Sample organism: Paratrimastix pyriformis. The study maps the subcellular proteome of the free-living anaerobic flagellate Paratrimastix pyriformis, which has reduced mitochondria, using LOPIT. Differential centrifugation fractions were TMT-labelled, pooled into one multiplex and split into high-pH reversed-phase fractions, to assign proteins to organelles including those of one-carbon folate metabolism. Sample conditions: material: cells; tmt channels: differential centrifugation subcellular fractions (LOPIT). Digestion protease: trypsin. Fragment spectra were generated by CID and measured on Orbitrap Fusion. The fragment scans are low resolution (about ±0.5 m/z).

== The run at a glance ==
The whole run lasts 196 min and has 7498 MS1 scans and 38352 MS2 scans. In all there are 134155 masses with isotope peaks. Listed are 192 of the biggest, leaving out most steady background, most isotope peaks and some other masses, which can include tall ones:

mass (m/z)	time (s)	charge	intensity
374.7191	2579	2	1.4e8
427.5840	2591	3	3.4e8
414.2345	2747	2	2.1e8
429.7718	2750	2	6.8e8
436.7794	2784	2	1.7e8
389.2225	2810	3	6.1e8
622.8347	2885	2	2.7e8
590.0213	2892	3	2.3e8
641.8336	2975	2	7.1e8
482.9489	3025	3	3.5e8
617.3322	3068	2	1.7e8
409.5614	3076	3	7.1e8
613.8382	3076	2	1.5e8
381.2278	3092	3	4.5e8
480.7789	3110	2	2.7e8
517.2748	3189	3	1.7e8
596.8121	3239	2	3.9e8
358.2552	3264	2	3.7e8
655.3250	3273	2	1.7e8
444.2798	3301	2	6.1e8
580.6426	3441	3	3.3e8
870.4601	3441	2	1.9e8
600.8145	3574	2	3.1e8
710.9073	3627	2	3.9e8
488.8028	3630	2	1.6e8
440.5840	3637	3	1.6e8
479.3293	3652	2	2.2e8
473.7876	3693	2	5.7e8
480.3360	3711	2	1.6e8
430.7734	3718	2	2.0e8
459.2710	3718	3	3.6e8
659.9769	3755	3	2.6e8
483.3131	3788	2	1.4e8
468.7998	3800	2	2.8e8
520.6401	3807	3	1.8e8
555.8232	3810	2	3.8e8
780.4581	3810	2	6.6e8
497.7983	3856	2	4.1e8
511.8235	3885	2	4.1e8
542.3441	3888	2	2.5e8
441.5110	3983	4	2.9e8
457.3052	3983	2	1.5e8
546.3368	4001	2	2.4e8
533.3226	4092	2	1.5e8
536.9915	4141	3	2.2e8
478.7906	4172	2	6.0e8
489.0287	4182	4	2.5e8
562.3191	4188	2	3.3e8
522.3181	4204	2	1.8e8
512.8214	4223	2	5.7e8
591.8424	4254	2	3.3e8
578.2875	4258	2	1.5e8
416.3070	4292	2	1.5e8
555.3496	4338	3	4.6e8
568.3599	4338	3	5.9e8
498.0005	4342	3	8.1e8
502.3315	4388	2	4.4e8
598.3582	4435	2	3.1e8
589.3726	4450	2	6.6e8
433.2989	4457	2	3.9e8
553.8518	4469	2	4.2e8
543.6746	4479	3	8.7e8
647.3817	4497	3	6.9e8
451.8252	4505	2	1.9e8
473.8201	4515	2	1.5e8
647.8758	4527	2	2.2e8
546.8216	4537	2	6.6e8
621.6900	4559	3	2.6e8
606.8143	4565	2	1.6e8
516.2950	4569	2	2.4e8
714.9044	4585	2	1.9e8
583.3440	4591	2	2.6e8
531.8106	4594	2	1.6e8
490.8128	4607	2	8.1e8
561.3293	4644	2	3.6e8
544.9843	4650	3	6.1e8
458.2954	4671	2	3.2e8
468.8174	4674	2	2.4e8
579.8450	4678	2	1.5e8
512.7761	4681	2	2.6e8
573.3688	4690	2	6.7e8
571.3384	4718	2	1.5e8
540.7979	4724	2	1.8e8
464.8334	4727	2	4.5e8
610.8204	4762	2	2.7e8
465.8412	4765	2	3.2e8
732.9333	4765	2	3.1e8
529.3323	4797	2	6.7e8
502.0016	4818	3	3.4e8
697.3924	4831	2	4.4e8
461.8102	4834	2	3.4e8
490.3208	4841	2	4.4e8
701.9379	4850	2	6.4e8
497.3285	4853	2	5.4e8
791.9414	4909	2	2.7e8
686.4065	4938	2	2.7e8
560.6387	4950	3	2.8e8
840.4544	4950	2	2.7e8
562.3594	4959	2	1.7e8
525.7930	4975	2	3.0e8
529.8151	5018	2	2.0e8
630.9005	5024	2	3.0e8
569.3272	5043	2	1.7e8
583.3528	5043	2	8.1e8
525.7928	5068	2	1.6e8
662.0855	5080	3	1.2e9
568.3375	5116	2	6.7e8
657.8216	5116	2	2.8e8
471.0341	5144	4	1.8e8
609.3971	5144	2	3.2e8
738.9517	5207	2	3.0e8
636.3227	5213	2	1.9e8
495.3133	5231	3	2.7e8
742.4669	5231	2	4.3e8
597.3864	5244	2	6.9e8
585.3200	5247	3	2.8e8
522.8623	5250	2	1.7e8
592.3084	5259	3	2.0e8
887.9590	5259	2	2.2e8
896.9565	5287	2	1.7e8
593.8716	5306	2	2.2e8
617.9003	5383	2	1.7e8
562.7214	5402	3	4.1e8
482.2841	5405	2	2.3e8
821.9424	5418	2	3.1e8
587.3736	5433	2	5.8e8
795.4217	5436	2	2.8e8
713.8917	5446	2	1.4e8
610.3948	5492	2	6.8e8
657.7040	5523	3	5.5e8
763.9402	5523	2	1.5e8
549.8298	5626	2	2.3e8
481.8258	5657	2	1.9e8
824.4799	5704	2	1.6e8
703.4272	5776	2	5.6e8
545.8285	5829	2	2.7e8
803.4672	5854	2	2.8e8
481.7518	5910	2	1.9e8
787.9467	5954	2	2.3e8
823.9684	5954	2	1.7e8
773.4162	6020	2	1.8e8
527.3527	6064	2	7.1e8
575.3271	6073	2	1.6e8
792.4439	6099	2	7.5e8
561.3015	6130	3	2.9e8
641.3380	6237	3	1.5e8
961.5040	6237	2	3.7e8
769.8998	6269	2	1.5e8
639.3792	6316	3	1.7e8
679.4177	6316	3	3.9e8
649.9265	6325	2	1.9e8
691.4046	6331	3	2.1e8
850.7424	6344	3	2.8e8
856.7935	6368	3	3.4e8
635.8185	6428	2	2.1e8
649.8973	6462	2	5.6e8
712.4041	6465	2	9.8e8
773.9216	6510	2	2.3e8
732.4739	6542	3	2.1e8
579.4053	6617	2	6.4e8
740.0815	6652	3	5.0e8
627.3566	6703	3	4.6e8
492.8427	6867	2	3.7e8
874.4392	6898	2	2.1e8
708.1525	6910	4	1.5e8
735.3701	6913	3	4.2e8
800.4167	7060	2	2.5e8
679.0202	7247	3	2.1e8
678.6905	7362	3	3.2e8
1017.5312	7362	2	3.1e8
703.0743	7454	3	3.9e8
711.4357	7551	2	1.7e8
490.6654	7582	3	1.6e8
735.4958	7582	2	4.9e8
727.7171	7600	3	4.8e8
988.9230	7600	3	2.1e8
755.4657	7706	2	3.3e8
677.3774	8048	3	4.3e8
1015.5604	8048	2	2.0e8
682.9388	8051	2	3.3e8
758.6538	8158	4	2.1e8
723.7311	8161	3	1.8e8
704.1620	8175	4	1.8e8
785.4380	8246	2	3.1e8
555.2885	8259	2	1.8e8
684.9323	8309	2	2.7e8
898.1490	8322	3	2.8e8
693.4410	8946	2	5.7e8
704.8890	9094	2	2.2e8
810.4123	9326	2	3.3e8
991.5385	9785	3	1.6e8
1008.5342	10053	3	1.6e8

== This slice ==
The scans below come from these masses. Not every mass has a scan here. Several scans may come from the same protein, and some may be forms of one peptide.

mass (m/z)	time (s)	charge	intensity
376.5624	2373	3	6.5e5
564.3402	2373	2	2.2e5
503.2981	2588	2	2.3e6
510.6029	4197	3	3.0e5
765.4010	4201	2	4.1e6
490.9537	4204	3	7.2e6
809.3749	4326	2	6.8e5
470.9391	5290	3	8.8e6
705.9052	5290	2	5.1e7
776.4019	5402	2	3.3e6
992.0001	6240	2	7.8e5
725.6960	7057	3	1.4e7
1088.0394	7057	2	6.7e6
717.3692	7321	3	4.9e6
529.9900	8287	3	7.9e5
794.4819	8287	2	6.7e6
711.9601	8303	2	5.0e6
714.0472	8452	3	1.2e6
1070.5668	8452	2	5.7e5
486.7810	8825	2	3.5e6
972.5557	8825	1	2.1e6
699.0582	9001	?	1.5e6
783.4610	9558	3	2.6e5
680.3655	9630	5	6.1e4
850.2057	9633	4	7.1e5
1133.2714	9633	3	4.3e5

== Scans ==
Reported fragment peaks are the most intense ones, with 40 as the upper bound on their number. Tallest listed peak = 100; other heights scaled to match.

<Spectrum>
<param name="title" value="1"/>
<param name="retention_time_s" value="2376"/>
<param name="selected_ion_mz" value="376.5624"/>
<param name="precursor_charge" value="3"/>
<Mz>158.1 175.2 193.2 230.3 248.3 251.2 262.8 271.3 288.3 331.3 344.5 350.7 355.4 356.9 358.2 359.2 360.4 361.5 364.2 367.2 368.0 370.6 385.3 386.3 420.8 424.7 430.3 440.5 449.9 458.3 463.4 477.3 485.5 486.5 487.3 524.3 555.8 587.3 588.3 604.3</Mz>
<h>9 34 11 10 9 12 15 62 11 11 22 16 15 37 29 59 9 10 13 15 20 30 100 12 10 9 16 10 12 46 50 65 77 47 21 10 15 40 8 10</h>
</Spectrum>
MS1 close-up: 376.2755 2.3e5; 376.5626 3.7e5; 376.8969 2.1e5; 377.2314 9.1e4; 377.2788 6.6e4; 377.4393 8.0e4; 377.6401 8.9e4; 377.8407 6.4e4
Assignments: y1 (175.2), y2 (288.3), y3 (385.3), y3^2+ (193.2), y4^2+ (271.3), b1 (359.2), b2 (458.3), b3 (587.3), b5^2+ (420.8), b6^2+ (477.3), y1-17 (158.1), y3-18 (367.2), a1 (331.3), a2 (430.3), parent-18^3+ (370.6), b1 isotope (360.4), y3 isotope (386.3), b3 isotope (588.3)
Peptide candidates:
1) [TMT6plex]-EVERPLR | 0.90

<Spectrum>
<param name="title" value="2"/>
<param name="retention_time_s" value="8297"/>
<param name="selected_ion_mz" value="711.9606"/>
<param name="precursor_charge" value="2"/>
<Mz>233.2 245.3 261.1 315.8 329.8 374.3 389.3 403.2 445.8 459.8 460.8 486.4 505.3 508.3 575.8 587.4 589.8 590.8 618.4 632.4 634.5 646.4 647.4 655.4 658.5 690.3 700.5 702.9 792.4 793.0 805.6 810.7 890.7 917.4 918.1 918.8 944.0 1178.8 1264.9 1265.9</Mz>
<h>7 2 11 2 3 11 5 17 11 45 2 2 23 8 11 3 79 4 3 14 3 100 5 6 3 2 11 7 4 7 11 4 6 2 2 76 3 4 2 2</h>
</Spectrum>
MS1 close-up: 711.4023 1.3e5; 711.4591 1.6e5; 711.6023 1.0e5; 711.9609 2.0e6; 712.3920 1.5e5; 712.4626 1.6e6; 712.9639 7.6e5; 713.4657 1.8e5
Assignments: y2 (245.3), y4 (505.3), y5 (618.4), b1 (587.4), b2 (658.5), b3 (805.6), b4 (918.8), b4^2+ (459.8), b5^2+ (508.3), b6 (1178.8), b6^2+ (589.8), b7^2+ (646.4), a4 (890.7), parent-18^2+ (702.9)
Peptide candidates:
1) [TMT6plex]-K[TMT6plex]AFIPYLL | 0.99

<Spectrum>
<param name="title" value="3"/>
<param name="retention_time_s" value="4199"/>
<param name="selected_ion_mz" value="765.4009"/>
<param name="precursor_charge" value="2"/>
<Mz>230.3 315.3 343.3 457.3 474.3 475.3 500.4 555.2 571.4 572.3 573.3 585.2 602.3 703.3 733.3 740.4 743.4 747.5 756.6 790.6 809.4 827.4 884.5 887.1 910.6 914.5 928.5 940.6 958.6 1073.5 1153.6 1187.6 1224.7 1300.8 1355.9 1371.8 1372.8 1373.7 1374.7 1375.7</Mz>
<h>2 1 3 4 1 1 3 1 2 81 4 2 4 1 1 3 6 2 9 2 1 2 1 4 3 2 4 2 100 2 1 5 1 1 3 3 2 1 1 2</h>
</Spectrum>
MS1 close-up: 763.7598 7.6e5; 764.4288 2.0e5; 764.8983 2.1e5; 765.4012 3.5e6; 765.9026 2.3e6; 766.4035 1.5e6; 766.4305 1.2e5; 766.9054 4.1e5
Assignments: y5 (602.3), y9 (958.6), y11 (1187.6), b1 (343.3), b2 (457.3), b3 (572.3), b5 (740.4), b7 (928.5), b9 (1153.6), b10 (1224.7), b11 (1355.9), b7-18 (910.6), parent-18^2+ (756.6), b3 isotope (573.3)
Peptide candidates:
1) [TMT6plex]-LNDPASTPQAMR | 0.99

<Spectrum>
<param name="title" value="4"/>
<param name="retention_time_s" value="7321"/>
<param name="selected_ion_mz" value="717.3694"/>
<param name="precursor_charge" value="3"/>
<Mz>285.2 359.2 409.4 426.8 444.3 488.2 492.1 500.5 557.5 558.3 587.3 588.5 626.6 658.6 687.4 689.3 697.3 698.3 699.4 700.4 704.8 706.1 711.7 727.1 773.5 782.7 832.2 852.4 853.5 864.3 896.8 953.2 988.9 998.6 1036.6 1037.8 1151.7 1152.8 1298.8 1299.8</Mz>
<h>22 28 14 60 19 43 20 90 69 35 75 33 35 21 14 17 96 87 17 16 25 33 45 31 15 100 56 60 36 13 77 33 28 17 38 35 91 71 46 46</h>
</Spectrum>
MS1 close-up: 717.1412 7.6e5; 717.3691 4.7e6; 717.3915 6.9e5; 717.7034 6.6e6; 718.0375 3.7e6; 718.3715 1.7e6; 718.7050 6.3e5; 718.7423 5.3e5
Assignments: y3 (359.2), y4 (488.2), y5 (587.3), y7 (852.4), y7^2+ (426.8), y8^2+ (500.5), b2 (444.3), b3 (557.5), b7 (1036.6), b8 (1151.7), b9 (1298.8), b11^2+ (782.7), b12^2+ (832.2), b13^2+ (896.8), b14^2+ (953.2), b15^2+ (988.9), b11-18^2+ (773.5), parent-18^3+ (711.7), y5 isotope (588.5), y7 isotope (853.5), b8 isotope (1152.8), b9 isotope (1299.8)
Peptide candidates:
1) [TMT6plex]-TLLC[Carbamidomethyl]FGDDFHQVELAR | 0.99

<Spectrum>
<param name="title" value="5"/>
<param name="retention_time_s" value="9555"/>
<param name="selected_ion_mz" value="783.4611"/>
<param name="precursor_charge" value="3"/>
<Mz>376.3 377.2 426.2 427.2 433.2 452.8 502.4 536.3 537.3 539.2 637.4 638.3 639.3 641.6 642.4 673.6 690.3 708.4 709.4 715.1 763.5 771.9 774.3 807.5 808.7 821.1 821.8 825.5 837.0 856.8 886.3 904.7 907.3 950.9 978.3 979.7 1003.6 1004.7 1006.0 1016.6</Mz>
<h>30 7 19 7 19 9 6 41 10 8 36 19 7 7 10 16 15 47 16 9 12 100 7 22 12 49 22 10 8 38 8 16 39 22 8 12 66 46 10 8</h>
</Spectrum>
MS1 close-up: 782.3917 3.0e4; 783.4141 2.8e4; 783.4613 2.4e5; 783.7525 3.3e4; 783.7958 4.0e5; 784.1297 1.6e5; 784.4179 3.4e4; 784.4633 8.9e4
Assignments: y1 (376.3), y2 (536.3), y3 (637.4), y4 (708.4), y5 (807.5), y10^2+ (673.6), b6 (904.7), b6^2+ (452.8), b7 (1003.6), b7^2+ (502.4), b11^2+ (715.1), b12^2+ (771.9), b13^2+ (821.1), b14^2+ (856.8), b15^2+ (907.3), b2-18 (426.2), b16-18^2+ (978.3), y1 isotope (377.2), b2-18 isotope (427.2), y2 isotope (537.3), y3 isotope (638.3), y4 isotope (709.4), y5 isotope (808.7), b7 isotope (1004.7)
Peptide candidates:
1) [TMT6plex]-TIEIFAVPSLQLVATC[Carbamidomethyl]K[TMT6plex] | 0.90

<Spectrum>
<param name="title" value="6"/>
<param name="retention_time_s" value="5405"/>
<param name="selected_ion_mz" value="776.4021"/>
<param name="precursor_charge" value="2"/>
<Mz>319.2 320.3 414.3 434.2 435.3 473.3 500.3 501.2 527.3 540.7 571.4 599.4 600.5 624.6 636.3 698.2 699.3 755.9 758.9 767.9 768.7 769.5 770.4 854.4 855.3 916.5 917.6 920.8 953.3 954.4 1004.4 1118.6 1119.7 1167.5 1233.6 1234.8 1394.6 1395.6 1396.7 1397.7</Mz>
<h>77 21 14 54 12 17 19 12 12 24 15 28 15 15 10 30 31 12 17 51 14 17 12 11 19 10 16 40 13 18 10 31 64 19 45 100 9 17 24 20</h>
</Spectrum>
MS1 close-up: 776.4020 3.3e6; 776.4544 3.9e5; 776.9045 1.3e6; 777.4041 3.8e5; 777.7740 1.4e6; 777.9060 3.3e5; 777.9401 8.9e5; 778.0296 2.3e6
Assignments: y3 (319.2), y4 (434.2), y6 (636.3), y8 (854.4), y9 (953.3), b3 (500.3), b4 (599.4), b6 (769.5), b7 (916.5), b9 (1118.6), b10 (1233.6), a4 (571.4), parent-18^2+ (767.9), y4 isotope (435.3), b4 isotope (600.5)
Peptide candidates:
1) [TMT6plex]-GVNVVAFSDDGSR | 0.99

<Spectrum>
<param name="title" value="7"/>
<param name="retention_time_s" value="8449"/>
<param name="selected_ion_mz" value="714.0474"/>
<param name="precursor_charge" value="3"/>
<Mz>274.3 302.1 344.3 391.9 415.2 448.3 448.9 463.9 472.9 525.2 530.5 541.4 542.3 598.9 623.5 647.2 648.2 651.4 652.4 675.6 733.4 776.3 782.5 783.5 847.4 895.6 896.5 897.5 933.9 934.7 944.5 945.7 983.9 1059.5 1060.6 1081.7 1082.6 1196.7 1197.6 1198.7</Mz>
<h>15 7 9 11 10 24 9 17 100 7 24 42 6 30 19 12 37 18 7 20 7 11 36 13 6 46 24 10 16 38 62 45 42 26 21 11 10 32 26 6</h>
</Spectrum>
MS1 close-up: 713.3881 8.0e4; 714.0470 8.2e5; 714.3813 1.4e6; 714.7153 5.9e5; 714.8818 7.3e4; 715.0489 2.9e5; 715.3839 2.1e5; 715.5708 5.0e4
Assignments: y2 (274.3), y6 (776.3), y7 (847.4), y8 (944.5), y8^2+ (472.9), y9 (1059.5), y9^2+ (530.5), y10^2+ (623.5), b1 (344.3), b4 (651.4), b5 (782.5), b5^2+ (391.9), b6 (895.6), b6^2+ (448.3), b7 (1081.7), b7^2+ (541.4), b8 (1196.7), b8^2+ (598.9), b9^2+ (647.2), b11^2+ (733.4), b14^2+ (933.9), b15^2+ (983.9), y8-18^2+ (463.9), b4 isotope (652.4), b5 isotope (783.5), b6 isotope (896.5), y8 isotope (945.7), y9 isotope (1060.6), b8 isotope (1197.6)
Peptide candidates:
1) [TMT6plex]-NPPIMLWDPATC[Carbamidomethyl]QLVR | 0.99

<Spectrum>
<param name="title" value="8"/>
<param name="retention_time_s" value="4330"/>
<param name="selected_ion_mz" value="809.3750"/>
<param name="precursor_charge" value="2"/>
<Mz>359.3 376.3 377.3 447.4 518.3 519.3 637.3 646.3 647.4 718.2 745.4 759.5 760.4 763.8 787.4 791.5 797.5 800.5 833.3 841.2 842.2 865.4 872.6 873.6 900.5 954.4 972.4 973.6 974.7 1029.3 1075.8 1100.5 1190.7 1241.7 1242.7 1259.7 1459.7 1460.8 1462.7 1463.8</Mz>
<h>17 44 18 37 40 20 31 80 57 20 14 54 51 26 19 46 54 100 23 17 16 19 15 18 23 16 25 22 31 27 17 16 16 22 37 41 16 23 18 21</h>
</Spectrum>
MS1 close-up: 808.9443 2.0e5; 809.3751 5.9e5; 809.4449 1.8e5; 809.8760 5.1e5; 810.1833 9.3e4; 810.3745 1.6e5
Assignments: y7 (900.5), y10 (1259.7), b8-18 (1241.7), y3 or b1 (359.3), parent-18^2+ (800.5)
Peptide candidates:
1) [TMT6plex]-ETEEFYC[Carbamidomethyl]APSR | 0.98

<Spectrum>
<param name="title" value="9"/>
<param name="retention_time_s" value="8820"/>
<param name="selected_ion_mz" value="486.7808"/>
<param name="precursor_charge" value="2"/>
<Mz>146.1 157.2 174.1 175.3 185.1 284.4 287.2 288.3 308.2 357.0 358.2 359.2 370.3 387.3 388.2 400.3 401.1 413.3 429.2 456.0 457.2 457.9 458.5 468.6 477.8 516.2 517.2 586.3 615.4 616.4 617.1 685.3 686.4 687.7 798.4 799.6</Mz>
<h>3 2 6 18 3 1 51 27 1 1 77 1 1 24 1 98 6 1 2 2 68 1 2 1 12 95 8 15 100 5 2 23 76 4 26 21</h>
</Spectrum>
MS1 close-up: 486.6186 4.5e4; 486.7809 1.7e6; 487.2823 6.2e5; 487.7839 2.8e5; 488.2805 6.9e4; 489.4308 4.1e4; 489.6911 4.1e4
Assignments: y1 (175.3), y3 (387.3), y4 (516.2), y5 (615.4), y6 (686.4), y7^2+ (400.3), b1 (174.1), b2 (287.2), b3 (358.2), b4 (457.2), b5 (586.3), b6 (685.3), b7 (798.4), y1-18 (157.2), a1 (146.1), a4 (429.2), parent-18^2+ (477.8), b3 isotope (359.2), y3 isotope (388.2), y4 isotope (517.2), y5 isotope (616.4)
Peptide candidates:
1) [Acetyl]-MLAVEVLR | 0.99

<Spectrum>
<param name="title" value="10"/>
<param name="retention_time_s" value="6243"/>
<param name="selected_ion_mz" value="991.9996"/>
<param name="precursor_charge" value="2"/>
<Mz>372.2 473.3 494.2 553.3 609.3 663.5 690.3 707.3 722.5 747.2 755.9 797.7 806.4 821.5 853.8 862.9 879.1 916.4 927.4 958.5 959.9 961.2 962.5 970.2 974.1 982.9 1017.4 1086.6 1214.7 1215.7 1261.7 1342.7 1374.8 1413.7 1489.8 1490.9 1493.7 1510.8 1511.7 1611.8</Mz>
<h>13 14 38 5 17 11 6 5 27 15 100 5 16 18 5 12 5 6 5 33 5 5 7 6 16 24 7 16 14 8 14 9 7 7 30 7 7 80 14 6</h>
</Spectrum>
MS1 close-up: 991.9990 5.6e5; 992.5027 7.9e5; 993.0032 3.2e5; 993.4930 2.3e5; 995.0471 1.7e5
Assignments: y4 (494.2), y5 (609.3), y6 (722.5), y7 (821.5), y8 (958.5), y9 (1086.6), y10 (1214.7), y11 (1342.7), y12 (1413.7), y12^2+ (707.3), y13 (1510.8), y13^2+ (755.9), y14 (1611.8), y14^2+ (806.4), y15^2+ (862.9), y16^2+ (927.4), b3 (372.2), b4 (473.3), b11 (1261.7), b12 (1374.8), b13 (1489.8), y13-17 (1493.7), b5-17 (553.3), parent-18^2+ (982.9), y10 isotope (1215.7), b13 isotope (1490.9), y13 isotope (1511.7)
Peptide candidates:
1) [Acetyl]-SELTPAQQQHVLDFTAR | 0.99

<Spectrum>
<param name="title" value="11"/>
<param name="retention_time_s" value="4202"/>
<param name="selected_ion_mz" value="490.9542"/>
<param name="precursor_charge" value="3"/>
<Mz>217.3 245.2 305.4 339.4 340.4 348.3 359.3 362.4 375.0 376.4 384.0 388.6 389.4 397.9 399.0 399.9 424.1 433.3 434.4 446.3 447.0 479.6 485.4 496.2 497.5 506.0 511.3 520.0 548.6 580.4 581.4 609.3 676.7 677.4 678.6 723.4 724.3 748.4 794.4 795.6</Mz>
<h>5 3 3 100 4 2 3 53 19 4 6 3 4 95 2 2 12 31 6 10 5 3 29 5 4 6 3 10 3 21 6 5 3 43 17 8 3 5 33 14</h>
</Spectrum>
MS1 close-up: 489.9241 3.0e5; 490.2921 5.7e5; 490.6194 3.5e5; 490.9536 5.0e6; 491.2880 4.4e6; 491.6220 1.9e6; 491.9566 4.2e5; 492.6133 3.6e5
Assignments: y1 (376.4), y2 (433.3), y2^2+ (217.3), y3 (580.4), y4 (677.4), y4^2+ (339.4), y5 (748.4), y5^2+ (375.0), b2 (496.2), b3 (609.3), b4 (723.4), b4^2+ (362.4), b5 (794.4), b5^2+ (397.9), b6^2+ (446.3), b7^2+ (520.0), y2 isotope (434.4), y4 isotope (678.6), b4 isotope (724.3)
Peptide candidates:
1) [TMT6plex]-EHLNAPFGK[TMT6plex] | 0.99

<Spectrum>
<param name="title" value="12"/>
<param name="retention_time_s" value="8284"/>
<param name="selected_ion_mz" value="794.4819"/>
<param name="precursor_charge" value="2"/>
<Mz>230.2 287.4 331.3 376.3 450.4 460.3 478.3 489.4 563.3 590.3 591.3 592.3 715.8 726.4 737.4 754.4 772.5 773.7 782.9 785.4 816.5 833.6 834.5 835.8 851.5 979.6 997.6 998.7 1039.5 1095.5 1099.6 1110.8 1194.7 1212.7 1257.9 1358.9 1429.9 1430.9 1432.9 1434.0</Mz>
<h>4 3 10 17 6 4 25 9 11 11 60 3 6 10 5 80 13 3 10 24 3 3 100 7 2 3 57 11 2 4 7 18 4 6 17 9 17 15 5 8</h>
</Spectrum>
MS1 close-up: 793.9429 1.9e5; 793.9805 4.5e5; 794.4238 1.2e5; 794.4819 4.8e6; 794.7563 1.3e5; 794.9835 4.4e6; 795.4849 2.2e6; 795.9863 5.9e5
Assignments: y1 (376.3), y2 (489.4), y3 (590.3), y4 (737.4), y5 (834.5), y6 (997.6), y7 (1110.8), y8 (1257.9), b1 (331.3), b2 (478.3), b3 (591.3), b4 (754.4), b5 (851.5), b7 (1099.6), b8 (1212.7), y5-18 (816.5), y6-18 (979.6), b2-18 (460.3), b5-18 (833.6), b8-18 (1194.7), a2 (450.4), a3 (563.3), a4 (726.4), parent-18^2+ (785.4), b3 isotope (592.3), y6 isotope (998.7)
Peptide candidates:
1) [TMT6plex]-TFIYPFTLK[TMT6plex] | 0.99

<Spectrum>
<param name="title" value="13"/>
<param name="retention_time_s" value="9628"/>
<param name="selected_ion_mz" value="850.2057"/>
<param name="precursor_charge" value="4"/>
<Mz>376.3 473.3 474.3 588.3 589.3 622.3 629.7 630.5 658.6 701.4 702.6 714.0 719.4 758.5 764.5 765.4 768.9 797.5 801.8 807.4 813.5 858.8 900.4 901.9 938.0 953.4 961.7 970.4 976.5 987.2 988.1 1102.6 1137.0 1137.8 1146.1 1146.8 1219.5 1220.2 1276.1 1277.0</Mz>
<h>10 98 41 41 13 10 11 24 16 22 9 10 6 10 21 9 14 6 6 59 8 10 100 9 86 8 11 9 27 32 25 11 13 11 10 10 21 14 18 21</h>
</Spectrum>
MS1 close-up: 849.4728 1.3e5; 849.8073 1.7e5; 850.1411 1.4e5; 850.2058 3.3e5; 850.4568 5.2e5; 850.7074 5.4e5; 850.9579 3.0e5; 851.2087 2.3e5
Assignments: y1 (376.3), y2 (473.3), y3 (588.3), y4 (701.4), y6 (961.7), b8 (1102.6), b11^2+ (714.0), b12^2+ (764.5), b14^2+ (858.8), b15^2+ (901.9), b17^2+ (987.2), b21^2+ (1219.5), b22^2+ (1276.1), y2 isotope (474.3), y3 isotope (589.3), y4 isotope (702.6)
Peptide candidates:
1) [TMT6plex]-VIDSLMDVRPATSTSAVDDSFLFLDPK[TMT6plex] | 0.99

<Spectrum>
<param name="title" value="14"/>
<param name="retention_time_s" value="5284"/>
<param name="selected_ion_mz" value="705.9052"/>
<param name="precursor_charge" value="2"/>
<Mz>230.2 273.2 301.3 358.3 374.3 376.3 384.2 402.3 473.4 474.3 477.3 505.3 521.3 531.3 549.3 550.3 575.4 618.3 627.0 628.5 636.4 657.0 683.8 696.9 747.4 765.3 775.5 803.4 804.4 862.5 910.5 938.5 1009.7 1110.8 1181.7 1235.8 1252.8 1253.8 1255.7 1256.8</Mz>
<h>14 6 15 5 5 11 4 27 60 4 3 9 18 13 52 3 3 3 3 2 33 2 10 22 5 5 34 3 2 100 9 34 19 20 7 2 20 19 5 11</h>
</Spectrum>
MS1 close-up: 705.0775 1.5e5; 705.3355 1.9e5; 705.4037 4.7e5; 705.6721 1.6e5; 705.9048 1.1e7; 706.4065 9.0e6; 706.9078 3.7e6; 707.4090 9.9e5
Assignments: y1 (376.3), y2 (473.4), y3 (636.4), y5 (862.5), y6 (1009.7), y6^2+ (505.3), y7 (1110.8), b1 (301.3), b2 (402.3), b3 (549.3), b5 (775.5), b6 (938.5), y1-18 (358.3), b2-18 (384.2), b3-18 (531.3), b4-18 (628.5), a1 (273.2), a2 (374.3), a3 (521.3), a6 (910.5), parent-18^2+ (696.9), y2 isotope (474.3), b3 isotope (550.3)
Peptide candidates:
1) [TMT6plex]-ATFPEYPK[TMT6plex] | 0.99

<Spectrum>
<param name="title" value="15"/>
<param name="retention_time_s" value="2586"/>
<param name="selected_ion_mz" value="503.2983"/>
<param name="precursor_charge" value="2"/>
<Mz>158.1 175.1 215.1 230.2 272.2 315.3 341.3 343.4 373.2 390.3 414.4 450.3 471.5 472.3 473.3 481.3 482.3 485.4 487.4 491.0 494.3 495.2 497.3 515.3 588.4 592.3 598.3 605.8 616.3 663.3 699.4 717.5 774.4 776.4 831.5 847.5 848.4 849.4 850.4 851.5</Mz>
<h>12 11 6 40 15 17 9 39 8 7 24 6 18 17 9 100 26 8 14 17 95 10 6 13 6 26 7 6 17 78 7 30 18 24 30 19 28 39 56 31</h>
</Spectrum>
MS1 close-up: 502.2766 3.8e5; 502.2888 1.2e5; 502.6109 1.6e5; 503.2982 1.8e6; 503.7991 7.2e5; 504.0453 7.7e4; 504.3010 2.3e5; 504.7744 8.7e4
Assignments: y1 (175.1), y4 (390.3), y6 (592.3), y7 (663.3), b1 (343.4), b2 (414.4), b3 (515.3), b4 (616.3), b5 (717.5), b6 (774.4), b7 (831.5), y1-17 (158.1), y2-17 (215.1), y3-17 (272.2), y4-17 (373.2), b3-18 (497.3), b4-18 (598.3), b5-18 (699.4), a1 (315.3), a3 (487.4), a4 (588.4), parent-18^2+ (494.3)
Peptide candidates:
1) [TMT6plex]-LATTTGGR | 0.99

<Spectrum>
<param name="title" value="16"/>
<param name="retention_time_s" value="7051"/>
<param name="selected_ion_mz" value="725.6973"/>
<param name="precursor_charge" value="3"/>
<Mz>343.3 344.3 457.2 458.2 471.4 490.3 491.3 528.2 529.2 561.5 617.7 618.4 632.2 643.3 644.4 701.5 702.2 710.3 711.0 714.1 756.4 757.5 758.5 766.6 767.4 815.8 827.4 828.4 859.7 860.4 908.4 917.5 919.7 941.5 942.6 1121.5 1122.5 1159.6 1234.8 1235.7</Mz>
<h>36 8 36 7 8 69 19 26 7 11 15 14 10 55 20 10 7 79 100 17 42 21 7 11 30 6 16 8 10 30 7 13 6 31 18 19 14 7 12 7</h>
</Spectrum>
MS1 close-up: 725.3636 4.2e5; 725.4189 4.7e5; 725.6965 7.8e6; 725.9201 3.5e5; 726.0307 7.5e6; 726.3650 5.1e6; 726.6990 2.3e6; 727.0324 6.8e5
Assignments: y3 (343.3), y4 (457.2), y5 (528.2), y6 (643.3), y7 (756.4), y8 (827.4), y9 (941.5), y9^2+ (471.4), b2 (490.3), b8 (1121.5), b8^2+ (561.5), b9^2+ (617.7), b11^2+ (710.3), b12^2+ (767.4), b11-18^2+ (701.5), y4 isotope (458.2), b2 isotope (491.3), y5 isotope (529.2), y6 isotope (644.4), y7 isotope (757.5), y8 isotope (828.4), y9 isotope (942.6), b8 isotope (1122.5)
Peptide candidates:
1) [TMT6plex]-FIPC[Carbamidomethyl]DGSDINALDANPAR | 0.99

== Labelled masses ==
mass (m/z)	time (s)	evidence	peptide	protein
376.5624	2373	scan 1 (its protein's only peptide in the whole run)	[TMT6plex]-EVERPLR	Pap2 domain protein (A0ABQ8UWW1) (rests on one peptide)
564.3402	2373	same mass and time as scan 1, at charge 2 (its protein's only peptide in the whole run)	[TMT6plex]-EVERPLR	Pap2 domain protein (A0ABQ8UWW1) (rests on one peptide)
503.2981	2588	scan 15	[TMT6plex]-LATTTGGR	Microtubule-associated protein (A0ABQ8USV7)
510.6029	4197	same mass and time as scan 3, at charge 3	[TMT6plex]-LNDPASTPQAMR	Sec1-like protein (A0ABQ8UJK4)
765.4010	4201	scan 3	[TMT6plex]-LNDPASTPQAMR	Sec1-like protein (A0ABQ8UJK4)
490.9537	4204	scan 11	[TMT6plex]-EHLNAPFGK[TMT6plex]	Sec1-like protein (A0ABQ8UJK4)
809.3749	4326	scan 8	[TMT6plex]-ETEEFYC[Carbamidomethyl]APSR	Sec1-like protein (A0ABQ8UJK4)
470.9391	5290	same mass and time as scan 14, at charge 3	[TMT6plex]-ATFPEYPK[TMT6plex]	3-oxo-5-alpha-steroid 4-dehydrogenase (A0ABQ8UIW7)
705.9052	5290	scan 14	[TMT6plex]-ATFPEYPK[TMT6plex]	3-oxo-5-alpha-steroid 4-dehydrogenase (A0ABQ8UIW7)
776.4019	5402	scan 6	[TMT6plex]-GVNVVAFSDDGSR	Microtubule-associated protein (A0ABQ8USV7)
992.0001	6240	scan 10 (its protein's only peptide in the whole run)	[Acetyl]-SELTPAQQQHVLDFTAR	Translation initiation factor eIF2B subunit beta (A0ABQ8UGE5) (rests on one peptide)
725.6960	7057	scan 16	[TMT6plex]-FIPC[Carbamidomethyl]DGSDINALDANPAR	Microtubule-associated protein (A0ABQ8USV7)
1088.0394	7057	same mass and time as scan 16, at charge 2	[TMT6plex]-FIPC[Carbamidomethyl]DGSDINALDANPAR	Microtubule-associated protein (A0ABQ8USV7)
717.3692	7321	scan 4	[TMT6plex]-TLLC[Carbamidomethyl]FGDDFHQVELAR	Microtubule-associated protein (A0ABQ8USV7)
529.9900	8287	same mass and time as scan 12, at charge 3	[TMT6plex]-TFIYPFTLK[TMT6plex]	3-oxo-5-alpha-steroid 4-dehydrogenase (A0ABQ8UIW7)
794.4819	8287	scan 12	[TMT6plex]-TFIYPFTLK[TMT6plex]	3-oxo-5-alpha-steroid 4-dehydrogenase (A0ABQ8UIW7)
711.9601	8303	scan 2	[TMT6plex]-K[TMT6plex]AFIPYLL	3-oxo-5-alpha-steroid 4-dehydrogenase (A0ABQ8UIW7)
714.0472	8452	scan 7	[TMT6plex]-NPPIMLWDPATC[Carbamidomethyl]QLVR	Microtubule-associated protein (A0ABQ8USV7)
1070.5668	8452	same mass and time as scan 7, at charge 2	[TMT6plex]-NPPIMLWDPATC[Carbamidomethyl]QLVR	Microtubule-associated protein (A0ABQ8USV7)
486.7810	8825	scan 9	[Acetyl]-MLAVEVLR	Microtubule-associated protein (A0ABQ8USV7)
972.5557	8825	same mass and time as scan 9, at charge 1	[Acetyl]-MLAVEVLR	Microtubule-associated protein (A0ABQ8USV7)
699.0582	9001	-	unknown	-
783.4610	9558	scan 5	[TMT6plex]-TIEIFAVPSLQLVATC[Carbamidomethyl]K[TMT6plex]	Microtubule-associated protein (A0ABQ8USV7)
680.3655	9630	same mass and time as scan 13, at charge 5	[TMT6plex]-VIDSLMDVRPATSTSAVDDSFLFLDPK[TMT6plex]	Sec1-like protein (A0ABQ8UJK4)
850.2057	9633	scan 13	[TMT6plex]-VIDSLMDVRPATSTSAVDDSFLFLDPK[TMT6plex]	Sec1-like protein (A0ABQ8UJK4)
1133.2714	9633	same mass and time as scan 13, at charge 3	[TMT6plex]-VIDSLMDVRPATSTSAVDDSFLFLDPK[TMT6plex]	Sec1-like protein (A0ABQ8UJK4)

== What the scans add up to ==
- Scans 2, 12 and 14: 3 peptides of 3-oxo-5-alpha-steroid 4-dehydrogenase (PAPYR_6555, A0ABQ8UIW7). These scans cover residues 89-97, 234-241 and 244-251 of its 251 residues.
- Scans 3, 8, 11 and 13: 4 peptides of Sec1-like protein (PAPYR_4710, A0ABQ8UJK4). These scans cover residues 96-106, 640-651, 843-851 and 1110-1136 of its 1206 residues.
- Scans 4, 5, 6, 7, 9, 15 and 16: 7 peptides of Microtubule-associated protein (PAPYR_3485, A0ABQ8USV7). These scans cover residues 1-8, 255-270, 279-291, 314-321, 676-692 and 760-793 of its 841 residues.